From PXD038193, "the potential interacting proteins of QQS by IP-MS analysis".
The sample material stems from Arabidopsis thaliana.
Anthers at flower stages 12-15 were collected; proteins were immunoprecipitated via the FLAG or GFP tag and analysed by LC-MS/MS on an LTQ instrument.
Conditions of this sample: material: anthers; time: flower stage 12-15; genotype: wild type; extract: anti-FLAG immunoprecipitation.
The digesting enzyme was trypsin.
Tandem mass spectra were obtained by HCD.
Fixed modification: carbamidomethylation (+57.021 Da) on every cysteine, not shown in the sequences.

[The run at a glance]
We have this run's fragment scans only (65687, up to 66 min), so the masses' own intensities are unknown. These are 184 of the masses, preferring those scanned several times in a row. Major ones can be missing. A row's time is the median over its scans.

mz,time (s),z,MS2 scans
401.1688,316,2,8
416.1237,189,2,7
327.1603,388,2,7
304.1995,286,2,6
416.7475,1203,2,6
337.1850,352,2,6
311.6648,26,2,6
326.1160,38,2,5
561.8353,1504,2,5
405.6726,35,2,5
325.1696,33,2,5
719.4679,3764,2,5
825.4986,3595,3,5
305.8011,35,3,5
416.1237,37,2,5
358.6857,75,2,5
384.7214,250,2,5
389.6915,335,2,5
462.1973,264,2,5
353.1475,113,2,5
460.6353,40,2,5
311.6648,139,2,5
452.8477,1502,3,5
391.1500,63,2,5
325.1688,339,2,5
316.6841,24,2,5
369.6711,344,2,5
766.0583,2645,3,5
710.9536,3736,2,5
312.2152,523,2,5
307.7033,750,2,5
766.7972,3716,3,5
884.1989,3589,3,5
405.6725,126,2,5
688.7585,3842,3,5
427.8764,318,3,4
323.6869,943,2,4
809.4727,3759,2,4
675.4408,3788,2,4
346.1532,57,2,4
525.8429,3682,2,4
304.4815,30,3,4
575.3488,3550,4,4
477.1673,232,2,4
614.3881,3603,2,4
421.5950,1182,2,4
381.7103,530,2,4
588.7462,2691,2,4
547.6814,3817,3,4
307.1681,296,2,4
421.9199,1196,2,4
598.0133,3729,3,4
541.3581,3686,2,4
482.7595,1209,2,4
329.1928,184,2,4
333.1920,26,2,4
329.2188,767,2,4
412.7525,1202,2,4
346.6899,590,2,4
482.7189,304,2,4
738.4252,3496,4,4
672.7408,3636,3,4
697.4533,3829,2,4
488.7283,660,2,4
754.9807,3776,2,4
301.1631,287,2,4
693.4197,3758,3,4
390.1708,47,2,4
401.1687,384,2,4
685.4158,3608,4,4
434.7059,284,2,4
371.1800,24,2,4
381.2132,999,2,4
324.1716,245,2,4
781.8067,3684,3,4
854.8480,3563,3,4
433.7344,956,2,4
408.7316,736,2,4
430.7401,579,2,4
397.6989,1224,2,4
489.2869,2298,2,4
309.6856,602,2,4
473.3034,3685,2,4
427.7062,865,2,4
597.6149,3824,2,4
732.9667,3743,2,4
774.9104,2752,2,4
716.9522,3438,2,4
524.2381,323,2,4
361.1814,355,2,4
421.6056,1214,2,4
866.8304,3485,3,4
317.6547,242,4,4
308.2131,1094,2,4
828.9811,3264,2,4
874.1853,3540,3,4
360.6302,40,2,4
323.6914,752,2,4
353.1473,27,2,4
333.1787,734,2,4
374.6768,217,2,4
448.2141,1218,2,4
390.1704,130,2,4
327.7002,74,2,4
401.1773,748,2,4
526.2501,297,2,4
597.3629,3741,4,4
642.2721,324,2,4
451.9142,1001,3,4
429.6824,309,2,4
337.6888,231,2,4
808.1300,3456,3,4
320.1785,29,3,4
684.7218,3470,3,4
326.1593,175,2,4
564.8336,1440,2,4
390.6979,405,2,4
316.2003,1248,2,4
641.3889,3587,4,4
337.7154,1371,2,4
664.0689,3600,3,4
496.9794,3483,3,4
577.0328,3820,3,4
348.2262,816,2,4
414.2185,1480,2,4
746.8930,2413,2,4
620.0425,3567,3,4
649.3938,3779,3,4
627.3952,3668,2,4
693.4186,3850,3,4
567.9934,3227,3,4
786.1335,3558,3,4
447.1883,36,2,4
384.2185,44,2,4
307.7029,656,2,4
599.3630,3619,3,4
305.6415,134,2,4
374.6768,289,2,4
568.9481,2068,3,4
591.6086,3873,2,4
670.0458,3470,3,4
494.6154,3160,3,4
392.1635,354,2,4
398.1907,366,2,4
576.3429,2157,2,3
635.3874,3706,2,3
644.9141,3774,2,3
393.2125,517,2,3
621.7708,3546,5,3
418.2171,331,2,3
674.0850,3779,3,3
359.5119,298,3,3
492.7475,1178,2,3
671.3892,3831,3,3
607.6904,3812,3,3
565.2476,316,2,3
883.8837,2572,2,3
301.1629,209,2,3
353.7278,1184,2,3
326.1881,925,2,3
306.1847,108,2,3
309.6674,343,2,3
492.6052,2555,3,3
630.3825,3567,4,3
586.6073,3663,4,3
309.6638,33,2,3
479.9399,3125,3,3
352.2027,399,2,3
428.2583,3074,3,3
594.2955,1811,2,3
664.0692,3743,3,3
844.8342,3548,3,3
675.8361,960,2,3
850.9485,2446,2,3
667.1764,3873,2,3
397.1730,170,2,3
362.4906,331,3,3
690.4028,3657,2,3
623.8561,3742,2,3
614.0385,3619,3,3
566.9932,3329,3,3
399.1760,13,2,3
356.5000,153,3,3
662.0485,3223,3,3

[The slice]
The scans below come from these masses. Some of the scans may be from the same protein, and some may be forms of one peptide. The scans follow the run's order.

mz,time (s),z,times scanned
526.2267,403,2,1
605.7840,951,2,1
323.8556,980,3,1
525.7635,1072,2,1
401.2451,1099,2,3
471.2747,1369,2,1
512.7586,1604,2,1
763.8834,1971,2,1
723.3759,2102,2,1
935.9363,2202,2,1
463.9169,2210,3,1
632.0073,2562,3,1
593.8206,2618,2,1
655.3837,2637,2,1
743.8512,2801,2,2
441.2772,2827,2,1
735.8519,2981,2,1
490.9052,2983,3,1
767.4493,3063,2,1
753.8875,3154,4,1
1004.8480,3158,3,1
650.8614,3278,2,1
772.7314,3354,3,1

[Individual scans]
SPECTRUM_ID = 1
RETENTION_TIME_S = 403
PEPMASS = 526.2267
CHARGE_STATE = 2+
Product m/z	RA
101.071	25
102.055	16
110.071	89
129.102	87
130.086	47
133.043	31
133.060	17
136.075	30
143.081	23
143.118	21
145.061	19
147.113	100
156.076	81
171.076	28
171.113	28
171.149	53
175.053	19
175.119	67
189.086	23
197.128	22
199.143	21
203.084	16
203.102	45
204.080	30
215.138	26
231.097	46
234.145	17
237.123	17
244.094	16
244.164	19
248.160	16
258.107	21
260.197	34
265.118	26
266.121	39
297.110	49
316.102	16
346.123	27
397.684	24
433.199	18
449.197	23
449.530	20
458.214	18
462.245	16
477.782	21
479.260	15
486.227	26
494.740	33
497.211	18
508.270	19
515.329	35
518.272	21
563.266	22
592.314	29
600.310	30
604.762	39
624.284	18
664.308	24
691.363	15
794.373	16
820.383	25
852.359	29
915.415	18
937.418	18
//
Peaks accounted for: 175.12 y1+ +R, 820.38 y7+, 237.12 y4-NH3++, 133.04 a1+, 204.08 a2+, 102.06 immonium E
Proposed sequence: CADTNSEVR
Conf.: 55%
Alternative assignments: none
Protein: Protein SHOOT GRAVITROPISM 6 (SGR6, F4IP13), if the peptide is right

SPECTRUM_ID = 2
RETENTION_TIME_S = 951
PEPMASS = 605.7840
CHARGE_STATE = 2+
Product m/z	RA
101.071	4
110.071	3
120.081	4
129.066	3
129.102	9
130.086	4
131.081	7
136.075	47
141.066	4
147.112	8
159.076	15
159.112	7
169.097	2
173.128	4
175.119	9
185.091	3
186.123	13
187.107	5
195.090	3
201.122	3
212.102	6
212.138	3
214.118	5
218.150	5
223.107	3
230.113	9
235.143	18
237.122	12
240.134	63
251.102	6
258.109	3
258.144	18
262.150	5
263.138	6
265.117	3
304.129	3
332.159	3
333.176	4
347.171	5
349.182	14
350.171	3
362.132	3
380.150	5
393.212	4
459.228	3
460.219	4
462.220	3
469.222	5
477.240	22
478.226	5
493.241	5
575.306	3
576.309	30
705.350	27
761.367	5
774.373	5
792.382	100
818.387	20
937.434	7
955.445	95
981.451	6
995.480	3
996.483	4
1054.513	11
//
Peaks accounted for: 147.11 y1+ +K, 218.15 y2+ +A, 333.18 y3+ +D, 462.22 y4+ +E, 575.31 y5+ +L, 761.37 y7+ +GE, 818.39 y8+ +G, 981.45 y9+ +Y, 129.07 b2+ +GA, 230.11 b3+ +T, 129.10 y1-H2O+, 130.09 y1-NH3+, 201.12 y2-NH3+, 212.10 b3-H2O+, 101.07 a2+, 136.08 immonium Y
Proposed sequence: GATYGGELEDAK
Conf.: 99%
Alternative assignments: none
Protein: Glutathione reductase, cytosolic (At3g24170, P48641)

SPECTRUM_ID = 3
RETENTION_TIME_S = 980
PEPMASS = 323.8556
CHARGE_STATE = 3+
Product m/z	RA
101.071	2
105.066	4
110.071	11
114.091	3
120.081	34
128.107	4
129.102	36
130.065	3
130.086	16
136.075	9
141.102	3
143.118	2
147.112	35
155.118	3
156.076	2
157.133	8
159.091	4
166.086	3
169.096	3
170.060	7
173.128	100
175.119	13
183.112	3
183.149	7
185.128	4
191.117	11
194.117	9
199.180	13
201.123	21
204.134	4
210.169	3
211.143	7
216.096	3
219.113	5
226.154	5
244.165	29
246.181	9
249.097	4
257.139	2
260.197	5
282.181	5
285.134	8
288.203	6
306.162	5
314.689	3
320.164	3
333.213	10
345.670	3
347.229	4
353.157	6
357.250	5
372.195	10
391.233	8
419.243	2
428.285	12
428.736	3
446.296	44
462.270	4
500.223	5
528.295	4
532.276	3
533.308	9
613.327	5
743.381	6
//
Peaks accounted for: 147.11 y1+ +K, 244.17 y2+ +P, 391.23 y3+ +F, 528.30 y4+ +H, 743.38 y6+ +SQ, 372.20 y6++, 428.74 y7++ +L, 129.10 y1-H2O+, 130.09 y1-NH3+, 226.15 y2-H2O+, 320.16 y5-NH3++, 199.18 a2+, 353.16 int(SQH), 500.22 int(SQHF), 101.07 immonium Q, 110.07 immonium H, 120.08 immonium F
Proposed sequence: LLSQHFPK
Conf.: 99%
Alternative assignments: none
Protein: hypothetical protein (At2g35605, A0A178VYP2)

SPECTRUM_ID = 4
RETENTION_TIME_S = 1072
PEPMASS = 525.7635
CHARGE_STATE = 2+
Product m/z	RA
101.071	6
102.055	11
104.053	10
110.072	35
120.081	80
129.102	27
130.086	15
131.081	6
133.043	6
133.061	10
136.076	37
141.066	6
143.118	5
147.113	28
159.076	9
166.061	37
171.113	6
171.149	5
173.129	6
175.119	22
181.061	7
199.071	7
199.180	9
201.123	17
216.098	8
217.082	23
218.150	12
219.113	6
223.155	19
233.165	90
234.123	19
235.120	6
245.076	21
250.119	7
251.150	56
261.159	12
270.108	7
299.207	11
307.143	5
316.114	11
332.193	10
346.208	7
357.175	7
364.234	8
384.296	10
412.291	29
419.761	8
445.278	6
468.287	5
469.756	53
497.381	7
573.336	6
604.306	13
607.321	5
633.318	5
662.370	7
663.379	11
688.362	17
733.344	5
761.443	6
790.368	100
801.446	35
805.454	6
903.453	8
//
Peaks accounted for: 175.12 y1+ +R, 604.31 y5+, 733.34 y6+ +E, 790.37 y7+ +G, 903.45 y8+ +I, 261.16 b2+ +FI, 233.17 a2+, 102.06 immonium E, 120.08 immonium F
Proposed sequence: FIGENEVSR
Conf.: 99%
Alternative assignments: none
Protein: hypothetical protein (At2g35605, A0A178VYP2)

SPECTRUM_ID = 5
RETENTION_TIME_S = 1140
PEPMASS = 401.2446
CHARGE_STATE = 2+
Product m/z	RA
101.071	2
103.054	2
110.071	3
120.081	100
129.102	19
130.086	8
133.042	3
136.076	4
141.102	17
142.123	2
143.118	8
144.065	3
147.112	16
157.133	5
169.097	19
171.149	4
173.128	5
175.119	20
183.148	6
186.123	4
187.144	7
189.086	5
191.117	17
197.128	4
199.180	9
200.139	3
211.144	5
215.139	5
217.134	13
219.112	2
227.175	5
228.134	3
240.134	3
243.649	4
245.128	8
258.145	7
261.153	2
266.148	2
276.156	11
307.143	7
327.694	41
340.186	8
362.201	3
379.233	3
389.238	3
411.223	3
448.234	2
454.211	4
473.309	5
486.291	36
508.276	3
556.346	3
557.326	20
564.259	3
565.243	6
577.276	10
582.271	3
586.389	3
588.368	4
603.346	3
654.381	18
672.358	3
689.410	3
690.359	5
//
Peaks accounted for: 147.11 y1+ +K, 261.15 y2+ +N, 473.31 y4+ +LV, 200.14 b2+ +KA, 129.10 y1-H2O+, 130.09 y1-NH3+
Proposed sequence: KAELVNK
Conf.: 40%
Alternative assignments: none
Protein: Heterodimeric geranylgeranyl pyrophosphate synthase large subunit 1, chloroplastic (GGPPS1, P34802), if the peptide is right

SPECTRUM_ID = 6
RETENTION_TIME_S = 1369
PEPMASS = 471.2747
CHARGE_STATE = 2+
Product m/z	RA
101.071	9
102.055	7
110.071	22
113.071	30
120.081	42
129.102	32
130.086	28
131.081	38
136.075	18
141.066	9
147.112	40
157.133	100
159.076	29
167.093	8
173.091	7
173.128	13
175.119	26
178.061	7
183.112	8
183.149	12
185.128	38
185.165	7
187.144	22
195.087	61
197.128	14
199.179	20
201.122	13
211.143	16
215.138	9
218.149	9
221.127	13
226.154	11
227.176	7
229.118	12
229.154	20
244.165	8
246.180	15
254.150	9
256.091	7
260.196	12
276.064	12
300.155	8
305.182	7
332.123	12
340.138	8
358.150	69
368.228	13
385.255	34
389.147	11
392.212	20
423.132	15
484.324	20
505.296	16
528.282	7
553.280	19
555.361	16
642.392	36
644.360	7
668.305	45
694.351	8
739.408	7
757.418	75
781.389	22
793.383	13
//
Peaks accounted for: 175.12 y1+ +R, 385.26 y3+ +PL, 484.32 y4+ +V, 555.36 y5+ +A, 642.39 y6+ +S, 757.42 y7+ +D, 185.13 b2+ +AL, 300.16 b3+ +D, 368.23 y3-NH3+, 739.41 y7-H2O+, 157.13 a2+
Proposed sequence: ALDSAVPLR
Conf.: 99%
Alternative assignments: none
Protein: Heterodimeric geranylgeranyl pyrophosphate synthase large subunit 1, chloroplastic (GGPPS1, P34802)
Likely co-fragmented peptide: LLEHGDQLLSSAK [z=3] - 147.11 y1+, 218.15 y2+, 227.18 b2+, 305.18 y3+, 392.21 y4+, 505.30 y5+, 793.38 b7+

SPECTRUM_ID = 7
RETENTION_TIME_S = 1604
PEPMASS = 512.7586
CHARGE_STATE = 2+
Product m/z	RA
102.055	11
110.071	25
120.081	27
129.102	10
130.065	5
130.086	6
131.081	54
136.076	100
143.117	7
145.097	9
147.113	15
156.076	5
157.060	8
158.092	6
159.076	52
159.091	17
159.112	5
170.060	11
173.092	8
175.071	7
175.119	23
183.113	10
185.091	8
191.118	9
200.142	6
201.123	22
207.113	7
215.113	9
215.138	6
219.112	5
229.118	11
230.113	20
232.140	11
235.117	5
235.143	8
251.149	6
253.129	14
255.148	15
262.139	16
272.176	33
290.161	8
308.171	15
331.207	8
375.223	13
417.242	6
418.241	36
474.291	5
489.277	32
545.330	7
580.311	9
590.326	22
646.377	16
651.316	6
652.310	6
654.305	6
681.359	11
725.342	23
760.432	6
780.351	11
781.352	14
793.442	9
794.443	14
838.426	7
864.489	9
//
Peaks accounted for: 147.11 y1+ +K, 262.14 y2+ +D, 654.31 y6+, 725.34 y7+ +A, 838.43 y8+ +I, 129.10 y1-H2O+, 130.09 y1-NH3+, 272.18 a2+, 120.08 immonium F, 159.09 immonium W
Proposed sequence: WIASASFDK
Conf.: 99%
Alternative assignments: none
Protein: Notchless protein homolog (NLE1, Q9FLX9)
Likely co-fragmented peptide: GLHLDDEYTASVGR [z=3] - 175.12 y1+, 232.14 y2+, 308.17 b3+, 331.21 y3+, 418.24 y4+, 489.28 y5+, 590.33 y6+, 780.35 b7+

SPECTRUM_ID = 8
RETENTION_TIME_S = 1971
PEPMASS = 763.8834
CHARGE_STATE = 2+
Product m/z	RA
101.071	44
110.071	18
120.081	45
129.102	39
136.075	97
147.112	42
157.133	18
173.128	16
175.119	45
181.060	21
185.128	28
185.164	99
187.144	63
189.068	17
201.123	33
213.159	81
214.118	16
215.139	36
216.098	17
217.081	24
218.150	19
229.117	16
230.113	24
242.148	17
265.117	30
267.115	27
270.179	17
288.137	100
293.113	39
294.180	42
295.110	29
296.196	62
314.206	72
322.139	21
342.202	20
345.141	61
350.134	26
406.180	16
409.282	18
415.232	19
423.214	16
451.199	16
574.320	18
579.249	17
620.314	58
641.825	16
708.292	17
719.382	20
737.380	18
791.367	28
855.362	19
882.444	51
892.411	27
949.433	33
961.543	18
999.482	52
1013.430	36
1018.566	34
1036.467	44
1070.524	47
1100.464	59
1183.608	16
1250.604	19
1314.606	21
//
Peaks accounted for: 175.12 y1+ +R, 579.25 y4+ +EQM[+15.9949], 708.29 y5+ +E, 855.36 y6+ +F, 1013.43 y8+ +GT, 1100.46 y9+ +S, 213.16 b2+ +LV, 314.21 b3+ +T, 791.37 y6-CH4SO+, 892.41 y7-CH4SO+, 949.43 y8-CH4SO+, 1036.47 y9-CH4SO+, 296.20 b3-H2O+, 409.28 b4-H2O+, 185.16 a2+, 101.07 immonium Q, 120.08 immonium F
Proposed sequence: LVTLSGTFEEQM[+15.9949]R
Conf.: 99%
Alternative assignments: none
Protein: Protein BTR1 (BTR1, Q9LZ82)

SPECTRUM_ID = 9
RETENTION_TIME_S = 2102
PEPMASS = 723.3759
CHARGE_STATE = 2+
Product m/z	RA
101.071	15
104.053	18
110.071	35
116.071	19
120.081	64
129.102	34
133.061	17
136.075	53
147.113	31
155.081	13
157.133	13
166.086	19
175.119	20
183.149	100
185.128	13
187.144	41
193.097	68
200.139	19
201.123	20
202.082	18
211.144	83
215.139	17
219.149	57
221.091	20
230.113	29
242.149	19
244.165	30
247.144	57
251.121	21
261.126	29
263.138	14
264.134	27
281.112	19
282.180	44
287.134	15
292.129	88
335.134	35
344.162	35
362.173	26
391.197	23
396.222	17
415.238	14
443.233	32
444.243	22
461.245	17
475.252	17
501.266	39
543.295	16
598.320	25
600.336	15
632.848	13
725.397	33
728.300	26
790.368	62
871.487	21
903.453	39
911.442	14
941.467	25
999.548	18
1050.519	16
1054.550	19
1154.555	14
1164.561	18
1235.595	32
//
Against scan 4, the neutral mass is about 395.22 Da heavier. The peaks in common include that scan's y1+, y7+ and y8+.
Peaks accounted for: 175.12 y1+ +R, 790.37 y7+, 903.45 y8+ +I, 1050.52 y9+ +F, 1164.56 y10+ +N, 1235.60 y11+ +A, 211.14 b2+ +PL, 282.18 b3+ +A, 396.22 b4+ +N, 543.30 b5+ +F, 183.15 a2+, 120.08 immonium F
Proposed sequence: PLANFIGENEVSR
Conf.: 99%
Alternative assignments: none
Protein: hypothetical protein (At2g35605, A0A178VYP2)

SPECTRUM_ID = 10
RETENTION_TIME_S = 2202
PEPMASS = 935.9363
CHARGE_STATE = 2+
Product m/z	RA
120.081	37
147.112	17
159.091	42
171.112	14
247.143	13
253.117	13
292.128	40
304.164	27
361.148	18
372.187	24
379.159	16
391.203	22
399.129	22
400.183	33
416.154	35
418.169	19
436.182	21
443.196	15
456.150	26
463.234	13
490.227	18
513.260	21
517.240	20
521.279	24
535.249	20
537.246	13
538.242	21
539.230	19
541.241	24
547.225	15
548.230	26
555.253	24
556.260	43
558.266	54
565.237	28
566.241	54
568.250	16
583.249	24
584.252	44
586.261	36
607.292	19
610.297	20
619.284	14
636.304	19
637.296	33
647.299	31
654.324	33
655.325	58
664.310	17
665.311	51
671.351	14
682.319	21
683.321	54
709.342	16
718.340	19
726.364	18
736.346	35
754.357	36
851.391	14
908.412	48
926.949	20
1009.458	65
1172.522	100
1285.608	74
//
Peaks accounted for: 147.11 y1+ +K, 521.28 y4+ +CTI, 636.30 y5+ +D, 851.39 y7+ +SQ, 908.41 y8+ +G, 1009.46 y9+ +T, 1172.52 y10+ +Y, 1285.61 y11+ +I, 416.15 b4+, 586.26 b6+ +GI, 568.25 b6-H2O+, 558.27 a6+, 159.09 immonium W
Proposed sequence: WGGDGIIYTGSQDCTIK
Conf.: 99%
Alternative assignments: none
Protein: Notchless protein homolog (NLE1, Q9FLX9)

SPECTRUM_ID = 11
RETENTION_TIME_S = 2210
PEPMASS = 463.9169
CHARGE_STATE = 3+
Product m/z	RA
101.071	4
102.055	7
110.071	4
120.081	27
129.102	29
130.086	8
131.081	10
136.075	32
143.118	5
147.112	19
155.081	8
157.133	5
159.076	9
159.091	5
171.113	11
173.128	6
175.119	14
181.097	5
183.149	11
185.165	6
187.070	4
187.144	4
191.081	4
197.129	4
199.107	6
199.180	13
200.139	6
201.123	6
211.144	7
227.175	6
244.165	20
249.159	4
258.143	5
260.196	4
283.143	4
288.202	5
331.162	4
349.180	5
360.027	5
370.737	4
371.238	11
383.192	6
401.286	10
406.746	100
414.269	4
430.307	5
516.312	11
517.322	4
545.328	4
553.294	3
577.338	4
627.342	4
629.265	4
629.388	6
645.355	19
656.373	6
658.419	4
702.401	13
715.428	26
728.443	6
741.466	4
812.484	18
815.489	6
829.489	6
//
Peaks accounted for: 147.11 y1+ +K, 244.17 y2+ +P, 414.27 y4+ +GL, 656.37 y6+ +NQ, 159.08 b2+ +SA, 258.14 b3+ +V, 129.10 y1-H2O+, 130.09 y1-NH3+, 131.08 a2+, 101.07 immonium Q, 102.06 immonium E, 136.08 immonium Y
Proposed sequence: SAVAEYLNQGLPK
Conf.: 99%
Alternative assignments: none
Protein: Cystine lyase CORI3 (CORI3, Q9SUR6)
Likely co-fragmented peptide: SKDPNSLEDLLR [z=3] - 175.12 y1+, 288.20 y2+, 331.16 b3+, 401.29 y3+, 516.31 y4+, 645.36 y5+

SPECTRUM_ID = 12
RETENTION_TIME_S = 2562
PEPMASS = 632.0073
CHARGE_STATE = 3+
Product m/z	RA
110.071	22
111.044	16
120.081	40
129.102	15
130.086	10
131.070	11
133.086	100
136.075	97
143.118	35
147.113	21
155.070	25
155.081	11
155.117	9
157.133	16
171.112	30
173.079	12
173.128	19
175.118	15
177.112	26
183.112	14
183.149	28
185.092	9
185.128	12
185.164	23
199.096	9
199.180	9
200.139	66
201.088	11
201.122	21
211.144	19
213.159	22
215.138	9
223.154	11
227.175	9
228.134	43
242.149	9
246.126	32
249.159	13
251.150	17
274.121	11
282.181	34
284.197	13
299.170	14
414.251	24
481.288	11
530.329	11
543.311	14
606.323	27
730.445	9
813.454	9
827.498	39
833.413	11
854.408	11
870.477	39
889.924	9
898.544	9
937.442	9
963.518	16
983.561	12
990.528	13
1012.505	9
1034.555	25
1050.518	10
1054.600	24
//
Peaks accounted for: 147.11 y1+ +K, 530.33 y6+, 730.45 y8+ +SL, 827.50 y9+ +P, 414.25 y9++, 171.11 b2+ +AV, 284.20 b3+ +L, 833.41 b9+, 129.10 y1-H2O+, 130.09 y1-NH3+, 200.14 y2-H2O+, 201.12 y2-NH3+, 143.12 a2+, 242.15 int(GLA), 136.08 immonium Y
Proposed sequence: AVLYGSGNAYAPSLGLAAAK
Conf.: 90%
Alternative assignments: none
Protein: Cystine lyase CORI3 (CORI3, Q9SUR6)

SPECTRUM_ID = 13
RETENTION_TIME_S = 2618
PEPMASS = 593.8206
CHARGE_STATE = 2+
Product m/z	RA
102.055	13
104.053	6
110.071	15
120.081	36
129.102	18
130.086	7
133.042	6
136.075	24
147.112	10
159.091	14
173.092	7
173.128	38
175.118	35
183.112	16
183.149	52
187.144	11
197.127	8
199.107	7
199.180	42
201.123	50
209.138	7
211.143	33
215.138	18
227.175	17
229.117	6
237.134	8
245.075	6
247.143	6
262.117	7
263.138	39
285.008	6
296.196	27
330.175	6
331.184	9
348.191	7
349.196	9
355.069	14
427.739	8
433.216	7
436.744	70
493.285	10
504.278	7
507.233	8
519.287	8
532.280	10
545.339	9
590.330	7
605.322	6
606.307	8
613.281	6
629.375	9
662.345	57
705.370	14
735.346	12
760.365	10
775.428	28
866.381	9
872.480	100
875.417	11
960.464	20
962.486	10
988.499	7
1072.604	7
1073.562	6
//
Peaks accounted for: 147.11 y1+ +K, 613.28 y5+, 960.46 y8+ +SLF, 227.18 b2+ +IL, 129.10 y1-H2O+, 130.09 y1-NH3+, 296.20 b3-H2O+, 199.18 a2+, 102.06 immonium E, 120.08 immonium F, 136.08 immonium Y
Proposed sequence: ILSLFSESYK
Conf.: 99%
Alternative assignments: none
Protein: Protein SHOOT GRAVITROPISM 6 (SGR6, F4IP13)
Likely co-fragmented peptide: LSLPLGTTLDR [z=2] - 175.12 y1+, 201.12 b2+, 504.28 y4+, 605.32 y5+, 662.35 y6+, 775.43 y7+, 872.48 y8+

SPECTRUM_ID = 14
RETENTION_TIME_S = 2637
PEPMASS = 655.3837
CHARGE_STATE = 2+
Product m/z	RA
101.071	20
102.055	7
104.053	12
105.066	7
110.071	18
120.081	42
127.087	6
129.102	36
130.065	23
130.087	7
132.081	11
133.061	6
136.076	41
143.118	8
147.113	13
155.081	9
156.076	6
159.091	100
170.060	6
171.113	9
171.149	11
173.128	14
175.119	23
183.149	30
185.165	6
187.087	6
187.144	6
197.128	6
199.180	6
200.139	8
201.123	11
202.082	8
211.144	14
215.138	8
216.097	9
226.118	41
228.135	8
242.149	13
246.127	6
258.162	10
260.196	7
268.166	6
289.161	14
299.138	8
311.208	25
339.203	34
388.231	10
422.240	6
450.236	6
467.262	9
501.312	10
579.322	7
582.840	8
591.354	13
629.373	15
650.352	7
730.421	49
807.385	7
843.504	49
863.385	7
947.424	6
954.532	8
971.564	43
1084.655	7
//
Peaks accounted for: 175.12 y1+ +R, 289.16 y2+ +N, 388.23 y3+ +V, 501.31 y4+ +L, 629.37 y5+ +Q, 730.42 y6+ +T, 843.50 y7+ +L, 971.56 y8+ +Q, 1084.66 y9+ +L, 591.35 y10++ +P, 226.12 b3+ +AGP, 339.20 b4+ +L, 467.26 b5+ +Q, 954.53 y8-NH3+, 582.84 y10-NH3++, 450.24 b5-NH3+, 101.07 a2+, 311.21 a4+, 268.17 int(GPL)
Proposed sequence: AGPLQLTQLVNR
Conf.: 99%
Alternative assignments: none
Protein: Notchless protein homolog (NLE1, Q9FLX9)

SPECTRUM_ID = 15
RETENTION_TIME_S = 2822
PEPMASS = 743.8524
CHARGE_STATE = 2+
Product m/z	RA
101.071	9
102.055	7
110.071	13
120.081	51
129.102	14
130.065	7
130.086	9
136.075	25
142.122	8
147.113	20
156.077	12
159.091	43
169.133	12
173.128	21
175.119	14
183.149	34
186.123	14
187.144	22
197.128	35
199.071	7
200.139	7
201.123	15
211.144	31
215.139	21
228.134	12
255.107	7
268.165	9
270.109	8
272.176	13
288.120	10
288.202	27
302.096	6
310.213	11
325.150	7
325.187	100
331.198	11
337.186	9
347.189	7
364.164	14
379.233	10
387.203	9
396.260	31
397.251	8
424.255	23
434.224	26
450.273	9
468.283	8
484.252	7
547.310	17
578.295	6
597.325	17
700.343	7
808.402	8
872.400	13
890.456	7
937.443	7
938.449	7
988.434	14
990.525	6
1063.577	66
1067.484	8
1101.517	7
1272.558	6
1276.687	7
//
Peaks accounted for: 147.11 y1+ +K, 364.16 y3+ +GC, 578.30 y5+ +TL, 872.40 y7+ +FM[+15.9949], 1272.56 y11+, 215.14 b2+ +LT, 129.10 y1-H2O+, 130.09 y1-NH3+, 808.40 y7-CH4SO+, 197.13 b2-H2O+, 268.17 b3-H2O+, 187.14 a2+, 120.08 immonium F
Proposed sequence: LTADDVFM[+15.9949]TLGCK
Conf.: 90%
Alternative assignments: none
Protein: Cystine lyase CORI3 (CORI3, Q9SUR6)

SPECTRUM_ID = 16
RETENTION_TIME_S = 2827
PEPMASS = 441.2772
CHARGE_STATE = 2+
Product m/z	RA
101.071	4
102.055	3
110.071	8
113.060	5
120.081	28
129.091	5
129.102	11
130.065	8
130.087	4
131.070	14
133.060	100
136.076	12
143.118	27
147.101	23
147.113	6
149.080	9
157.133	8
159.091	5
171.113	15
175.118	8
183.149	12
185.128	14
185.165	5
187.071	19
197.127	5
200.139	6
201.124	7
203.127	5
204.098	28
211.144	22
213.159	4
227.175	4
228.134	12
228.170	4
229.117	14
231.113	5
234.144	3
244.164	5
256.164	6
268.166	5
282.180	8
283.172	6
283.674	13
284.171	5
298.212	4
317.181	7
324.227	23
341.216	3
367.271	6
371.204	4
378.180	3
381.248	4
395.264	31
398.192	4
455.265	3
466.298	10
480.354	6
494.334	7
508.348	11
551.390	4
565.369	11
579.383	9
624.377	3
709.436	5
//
Peaks accounted for: 133.06 y1+ +N, 204.10 y2+ +A, 317.18 y3+ +L, 171.11 b2+ +VA, 268.17 b3+ +P, 381.25 b4+ +L, 494.33 b5+ +L, 565.37 b6+ +A, 187.07 y2-NH3+, 143.12 a2+, 256.16 int(ALA), 282.18 int(APL), 298.21 int(LLA), 324.23 int(PLL), 395.26 int(APLL), 508.35 int(PLLAL), 579.38 int(PLLALA)
Proposed sequence: VAPLLALAN
Conf.: 99%
Alternative assignments: none
Protein: Heterodimeric geranylgeranyl pyrophosphate synthase large subunit 1, chloroplastic (GGPPS1, P34802)

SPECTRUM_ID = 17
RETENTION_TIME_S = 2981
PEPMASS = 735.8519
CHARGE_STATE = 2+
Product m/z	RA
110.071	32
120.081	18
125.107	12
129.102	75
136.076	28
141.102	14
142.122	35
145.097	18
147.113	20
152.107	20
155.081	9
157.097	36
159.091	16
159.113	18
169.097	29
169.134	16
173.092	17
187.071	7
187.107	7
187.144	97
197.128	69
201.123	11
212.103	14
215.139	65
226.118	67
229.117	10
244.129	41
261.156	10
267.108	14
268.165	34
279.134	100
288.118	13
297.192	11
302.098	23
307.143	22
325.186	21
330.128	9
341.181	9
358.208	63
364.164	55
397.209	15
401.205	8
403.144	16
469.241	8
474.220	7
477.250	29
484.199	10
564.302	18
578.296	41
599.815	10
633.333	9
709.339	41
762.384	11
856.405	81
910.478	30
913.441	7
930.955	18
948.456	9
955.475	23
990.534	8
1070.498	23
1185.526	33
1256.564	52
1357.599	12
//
Against scan 15, this peptide measures about 16.00 Da lighter. Shared peaks include scan 15's b2+, y1+, y3+ and y5+. Moved by the same mass: scan 15's y7+ to 856.41, y11+ to 1256.56.
Peaks accounted for: 147.11 y1+ +K, 307.14 y2+ +C, 364.16 y3+ +G, 477.25 y4+ +L, 578.30 y5+ +T, 709.34 y6+ +M, 856.41 y7+ +F, 955.48 y8+ +V, 1070.50 y9+ +D, 1185.53 y10+ +D, 1256.56 y11+ +A, 1357.60 y12+ +T, 215.14 b2+ +LT, 401.21 b4+ +AD, 129.10 y1-H2O+, 197.13 b2-H2O+, 268.17 b3-H2O+, 187.14 a2+, 145.10 int(TA-CO), 155.08 int(TA-H2O), 173.09 int(TA), 187.07 int(AD), 288.12 int(TAD), 302.10 int(ADD), 330.13 int(DDV), 403.14 int(TADD), 120.08 immonium F
Proposed sequence: LTADDVFMTLGCK
Conf.: 99%
Alternative assignments: none
Protein: Cystine lyase CORI3 (CORI3, Q9SUR6)
Likely co-fragmented peptide: GVSVPALDKDCLWEFQPNK [z=3] - 157.10 b2+, 244.13 b3+, 261.16 y2+, 358.21 y3+, 633.33 y5+, 948.46 y7+

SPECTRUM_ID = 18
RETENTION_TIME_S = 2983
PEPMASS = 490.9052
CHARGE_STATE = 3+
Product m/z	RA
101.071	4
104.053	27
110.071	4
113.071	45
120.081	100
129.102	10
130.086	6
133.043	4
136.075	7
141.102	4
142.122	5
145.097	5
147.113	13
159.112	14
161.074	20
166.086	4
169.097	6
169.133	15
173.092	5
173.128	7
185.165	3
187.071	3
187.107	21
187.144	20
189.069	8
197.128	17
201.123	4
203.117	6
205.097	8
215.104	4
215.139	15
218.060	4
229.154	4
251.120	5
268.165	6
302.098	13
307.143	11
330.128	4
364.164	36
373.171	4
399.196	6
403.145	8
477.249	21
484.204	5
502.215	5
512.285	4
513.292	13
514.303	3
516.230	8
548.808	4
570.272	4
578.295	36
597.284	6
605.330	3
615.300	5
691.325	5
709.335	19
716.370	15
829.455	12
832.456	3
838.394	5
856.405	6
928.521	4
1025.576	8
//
The same neutral mass as scan 17, at another charge and at about the same time. Shared peaks include scan 17's b2+, y1+, y2+, y3+, y4+, y5+, y6+ and y7+.
Peaks accounted for: 147.11 y1+ +K, 307.14 y2+ +C, 364.16 y3+ +G, 477.25 y4+ +L, 578.30 y5+ +T, 709.34 y6+ +M, 856.41 y7+ +F, 215.14 b2+ +LT, 516.23 b5+ +ADD, 615.30 b6+ +V, 129.10 y1-H2O+, 130.09 y1-NH3+, 691.33 y6-H2O+, 838.39 y7-H2O+, 197.13 b2-H2O+, 268.17 b3-H2O+, 597.28 b6-H2O+, 187.14 a2+, 145.10 int(TA-CO), 173.09 int(TA), 187.07 int(AD), 187.11 int(DV-CO), 215.10 int(DV), 218.06 int(GC), 302.10 int(ADD), 330.13 int(DDV), 403.15 int(TADD), 104.05 immonium M, 120.08 immonium F, 133.04 immonium C(cam)
Proposed sequence: LTADDVFMTLGCK
Conf.: 99%
Alternative assignments: none
Protein: Cystine lyase CORI3 (CORI3, Q9SUR6)

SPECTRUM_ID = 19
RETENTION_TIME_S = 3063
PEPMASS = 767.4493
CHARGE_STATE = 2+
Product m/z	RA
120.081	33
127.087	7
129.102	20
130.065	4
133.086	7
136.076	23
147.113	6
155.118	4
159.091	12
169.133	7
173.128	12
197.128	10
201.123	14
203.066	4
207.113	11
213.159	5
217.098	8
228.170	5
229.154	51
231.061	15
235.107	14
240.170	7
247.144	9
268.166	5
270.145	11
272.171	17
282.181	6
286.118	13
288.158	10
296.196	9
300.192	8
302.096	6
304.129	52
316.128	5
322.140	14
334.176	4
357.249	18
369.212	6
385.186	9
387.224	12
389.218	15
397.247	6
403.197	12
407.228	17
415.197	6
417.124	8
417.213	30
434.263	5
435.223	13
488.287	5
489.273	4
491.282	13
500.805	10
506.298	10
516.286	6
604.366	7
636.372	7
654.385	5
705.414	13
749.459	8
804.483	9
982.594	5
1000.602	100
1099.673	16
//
Peaks accounted for: 147.11 y1+ +K, 434.26 y4+ +SIS, 491.28 y5+ +G, 604.37 y6+ +L, 705.41 y7+ +T, 804.48 y8+ +V, 1000.60 y10+ +PV, 500.81 y10++, 1099.67 y11+ +V, 235.11 b2+ +FS, 322.14 b3+ +S, 435.22 b4+ +I, 129.10 y1-H2O+, 982.59 y10-H2O+, 217.10 b2-H2O+, 304.13 b3-H2O+, 417.21 b4-H2O+, 516.29 b5-H2O+, 207.11 a2+, 407.23 a4+, 169.13 int(VP-CO), 173.13 int(SI-CO), 197.13 int(VP), 201.12 int(SI), 213.16 int(IV), 270.15 int(SSI-H2O), 282.18 int(SIV-H2O), 288.16 int(SSI), 296.20 int(VPV), 300.19 int(SIV), 387.22 int(SSIV), 397.25 int(SIVP), 120.08 immonium F
Proposed sequence: FSSIVPVVTLGSISK
Conf.: 99%
Alternative assignments: none
Protein: Cystine lyase CORI3 (CORI3, Q9SUR6)

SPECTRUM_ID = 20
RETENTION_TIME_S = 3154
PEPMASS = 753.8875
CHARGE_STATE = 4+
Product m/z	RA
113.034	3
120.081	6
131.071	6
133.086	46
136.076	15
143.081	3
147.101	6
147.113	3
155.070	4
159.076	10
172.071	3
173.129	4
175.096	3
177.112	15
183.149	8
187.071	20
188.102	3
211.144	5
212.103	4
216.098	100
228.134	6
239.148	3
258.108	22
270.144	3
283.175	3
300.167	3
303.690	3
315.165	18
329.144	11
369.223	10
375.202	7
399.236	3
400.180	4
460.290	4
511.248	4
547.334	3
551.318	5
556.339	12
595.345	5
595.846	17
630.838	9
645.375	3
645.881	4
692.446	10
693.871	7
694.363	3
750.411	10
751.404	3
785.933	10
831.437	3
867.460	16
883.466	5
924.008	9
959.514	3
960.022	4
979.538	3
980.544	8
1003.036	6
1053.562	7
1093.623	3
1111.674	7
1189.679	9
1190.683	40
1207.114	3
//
Peaks accounted for: 369.22 y3+ +PPR, 692.45 y6+ +PIL, 1111.67 y10+, 556.34 y10++, 693.87 y12++ +CD, 750.41 y13++ +L, 785.93 y14++ +A, 867.46 y15++ +Y, 924.01 y16++ +L, 959.51 y17++ +A, 1003.04 y18++ +S, 1053.56 y19++ +T, 1207.11 y22++ +GSY, 187.07 b2+ +DA, 258.11 b3+ +A, 329.14 b4+ +A, 400.18 b5+ +A, 159.08 a2+, 283.18 int(GKP), 136.08 immonium Y, 960.02 y17++ iso1
Proposed sequence: DAAAASLGSYTSALYALCDPHGKPILPPR
Conf.: 99%
Alternative assignments: none
Protein: Cystine lyase CORI3 (CORI3, Q9SUR6)
Likely co-fragmented peptide: TNVPLSELVYGALK [z=2] - 147.11 y1+, 216.10 b2+, 315.17 b3+, 551.32 y5+, 979.54 y9+, 1189.68 y11+

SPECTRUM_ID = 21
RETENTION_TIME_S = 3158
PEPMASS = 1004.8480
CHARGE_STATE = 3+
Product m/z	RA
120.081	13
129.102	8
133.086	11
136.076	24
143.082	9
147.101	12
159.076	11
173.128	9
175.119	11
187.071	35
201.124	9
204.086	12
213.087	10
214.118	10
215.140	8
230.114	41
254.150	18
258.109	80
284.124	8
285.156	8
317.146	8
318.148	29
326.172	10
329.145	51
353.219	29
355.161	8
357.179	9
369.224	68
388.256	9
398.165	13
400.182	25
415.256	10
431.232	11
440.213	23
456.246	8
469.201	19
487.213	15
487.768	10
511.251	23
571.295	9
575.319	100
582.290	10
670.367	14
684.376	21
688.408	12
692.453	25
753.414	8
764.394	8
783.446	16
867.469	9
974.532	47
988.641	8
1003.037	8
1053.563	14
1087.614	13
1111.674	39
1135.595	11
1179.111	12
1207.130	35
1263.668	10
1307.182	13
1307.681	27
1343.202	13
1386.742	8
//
Same neutral mass as scan 20, at another charge and at about the same time. Shared peaks include scan 20's b5+, y3+, y6+, y10+, y15++, y18++, y19++ and y22++.
Peaks accounted for: 175.12 y1+ +R, 369.22 y3+ +PP, 692.45 y6+ +PIL, 1111.67 y10+, 1386.74 y12+ +CD, 867.47 y15++ +YAL, 1003.04 y18++ +SAL, 1053.56 y19++ +T, 1207.13 y22++ +GSY, 1263.67 y23++ +L, 1307.18 y24++ +S, 187.07 b2+ +DA, 258.11 b3+ +A, 329.15 b4+ +A, 400.18 b5+ +A, 487.21 b6+ +S, 469.20 b6-H2O+, 582.29 b7-H2O+, 159.08 a2+, 230.11 a3+, 143.08 int(AA), 173.13 int(SL-CO), 201.12 int(SL), 213.09 int(DP), 214.12 int(AAA), 285.16 int(AAAA), 136.08 immonium Y, 1307.68 y24++ iso1
Proposed sequence: DAAAASLGSYTSALYALCDPHGKPILPPR
Conf.: 99%
Alternative assignments: none
Protein: Cystine lyase CORI3 (CORI3, Q9SUR6)

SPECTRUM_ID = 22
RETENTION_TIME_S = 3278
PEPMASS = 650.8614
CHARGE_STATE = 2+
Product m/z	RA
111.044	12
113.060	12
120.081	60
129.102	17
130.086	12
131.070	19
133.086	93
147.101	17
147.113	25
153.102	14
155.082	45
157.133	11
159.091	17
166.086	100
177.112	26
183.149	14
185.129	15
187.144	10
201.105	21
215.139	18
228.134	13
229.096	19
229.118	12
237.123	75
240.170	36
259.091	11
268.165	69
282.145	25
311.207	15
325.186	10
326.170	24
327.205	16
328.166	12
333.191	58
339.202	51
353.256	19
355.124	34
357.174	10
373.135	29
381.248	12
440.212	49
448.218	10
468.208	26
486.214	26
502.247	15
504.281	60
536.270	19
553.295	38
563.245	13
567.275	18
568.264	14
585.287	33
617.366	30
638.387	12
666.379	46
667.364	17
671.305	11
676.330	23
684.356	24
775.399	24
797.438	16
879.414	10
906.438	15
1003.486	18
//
Peaks accounted for: 166.09 y1+ +F, 237.12 y2+ +A, 504.28 y5+ +PGI, 617.37 y6+ +L, 259.09 b2+ +EE, 373.14 b3+ +N, 486.21 b4+ +L, 585.29 b5+ +V, 684.36 b6+ +V, 797.44 b7+ +L, 355.12 b3-H2O+, 468.21 b4-H2O+, 567.28 b5-H2O+, 568.26 b5-NH3+, 268.17 int(LPG), 327.21 int(NLV), 339.20 int(PGIA), 357.17 int(ENL), 381.25 int(LPGI), 120.08 immonium F
Proposed sequence: EENLVVLPGIAF
Conf.: 99%
Alternative assignments: none
Protein: Cystine lyase CORI3 (CORI3, Q9SUR6) (or a close relative)

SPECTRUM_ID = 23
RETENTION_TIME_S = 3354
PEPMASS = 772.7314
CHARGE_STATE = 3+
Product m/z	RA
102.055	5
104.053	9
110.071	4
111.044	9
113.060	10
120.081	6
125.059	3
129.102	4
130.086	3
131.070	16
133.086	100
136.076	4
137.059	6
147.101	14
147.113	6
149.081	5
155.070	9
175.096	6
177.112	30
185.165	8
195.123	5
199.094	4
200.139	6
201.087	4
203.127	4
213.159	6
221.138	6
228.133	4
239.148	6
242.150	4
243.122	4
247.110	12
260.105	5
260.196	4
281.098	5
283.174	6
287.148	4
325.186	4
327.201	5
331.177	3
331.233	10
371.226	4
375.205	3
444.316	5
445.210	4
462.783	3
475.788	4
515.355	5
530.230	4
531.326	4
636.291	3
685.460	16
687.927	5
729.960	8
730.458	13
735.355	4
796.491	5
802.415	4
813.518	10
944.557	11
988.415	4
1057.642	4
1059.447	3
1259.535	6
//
Peaks accounted for: 147.11 y1+ +K, 260.20 y2+ +L, 331.23 y3+ +A, 444.32 y4+ +I, 515.36 y5+ +A, 685.46 y7+ +GI, 813.52 y8+ +Q, 944.56 y9+ +M, 1057.64 y10+ +I, 213.16 b2+ +VI, 988.42 b10+, 1059.45 b11+ +A, 1259.54 b13+ +AE, 129.10 y1-H2O+, 130.09 y1-NH3+, 796.49 y8-NH3+, 185.17 a2+, 242.15 int(IGA), 445.21 int(AEIM), 102.06 immonium E, 104.05 immonium M
Proposed sequence: VIGASMCGPDAAEIMQGIAIALK
Conf.: 99%
Alternative assignments: none
Protein: Glutathione reductase, cytosolic (At3g24170, P48641)

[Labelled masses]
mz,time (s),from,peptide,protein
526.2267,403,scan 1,CADTNSEVR (uncertain),"SGR6, if the peptide is right"
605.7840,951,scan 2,GATYGGELEDAK,At3g24170
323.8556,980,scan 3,LLSQHFPK,hypothetical protein (A0A178VYP2)
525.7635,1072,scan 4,FIGENEVSR,hypothetical protein (A0A178VYP2)
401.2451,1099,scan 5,KAELVNK (only a guess),"GGPPS1, if the peptide is right"
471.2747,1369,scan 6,ALDSAVPLR,GGPPS1
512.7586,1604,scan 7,WIASASFDK,NLE1
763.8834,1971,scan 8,LVTLSGTFEEQM[+15.9949]R,BTR1
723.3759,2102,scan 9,PLANFIGENEVSR,hypothetical protein (A0A178VYP2)
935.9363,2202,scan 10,WGGDGIIYTGSQDCTIK,NLE1
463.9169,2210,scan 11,SAVAEYLNQGLPK,CORI3
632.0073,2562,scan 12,AVLYGSGNAYAPSLGLAAAK,CORI3
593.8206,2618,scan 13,ILSLFSESYK,SGR6
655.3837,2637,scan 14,AGPLQLTQLVNR,NLE1
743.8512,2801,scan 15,LTADDVFM[+15.9949]TLGCK,CORI3
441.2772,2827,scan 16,VAPLLALAN,GGPPS1
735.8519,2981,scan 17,LTADDVFMTLGCK,CORI3
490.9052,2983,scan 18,LTADDVFMTLGCK,CORI3
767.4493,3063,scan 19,FSSIVPVVTLGSISK,CORI3
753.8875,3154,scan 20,DAAAASLGSYTSALYALCDPHGKPILPPR,CORI3
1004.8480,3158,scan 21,DAAAASLGSYTSALYALCDPHGKPILPPR,CORI3
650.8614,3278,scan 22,EENLVVLPGIAF,CORI3 (or a close relative)
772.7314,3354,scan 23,VIGASMCGPDAAEIMQGIAIALK,At3g24170

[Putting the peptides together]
- Scans 2 and 23: 2 peptides of Glutathione reductase, cytosolic (At3g24170, P48641). These scans cover residues 87-98 and 435-457 of its 499 residues.
- Scans 3, 4 and 9: 3 peptides of hypothetical protein (At2g35605, A0A178VYP2). These scans cover residues 39-51 and 100-107 of its 109 residues.
- Scans 6 and 16: 2 peptides of Heterodimeric geranylgeranyl pyrophosphate synthase large subunit 1, chloroplastic (GGPPS1, P34802). These scans cover residues 90-98 and 356-364 of its 371 residues. Scan 5 may belong here too.
- Scans 7, 10 and 14: 3 peptides of Notchless protein homolog (NLE1, Q9FLX9). These scans cover residues 34-45, 249-265 and 374-382 of its 473 residues.
- Scans 11, 12, 15, 17, 18, 19, 20, 21 and 22: 6 peptides of Cystine lyase CORI3 (CORI3, Q9SUR6). These scans cover residues 19-47, 64-96, 98-110, 231-245 and 366-377 of its 422 residues. 1 of the peptides could also come from a close relative.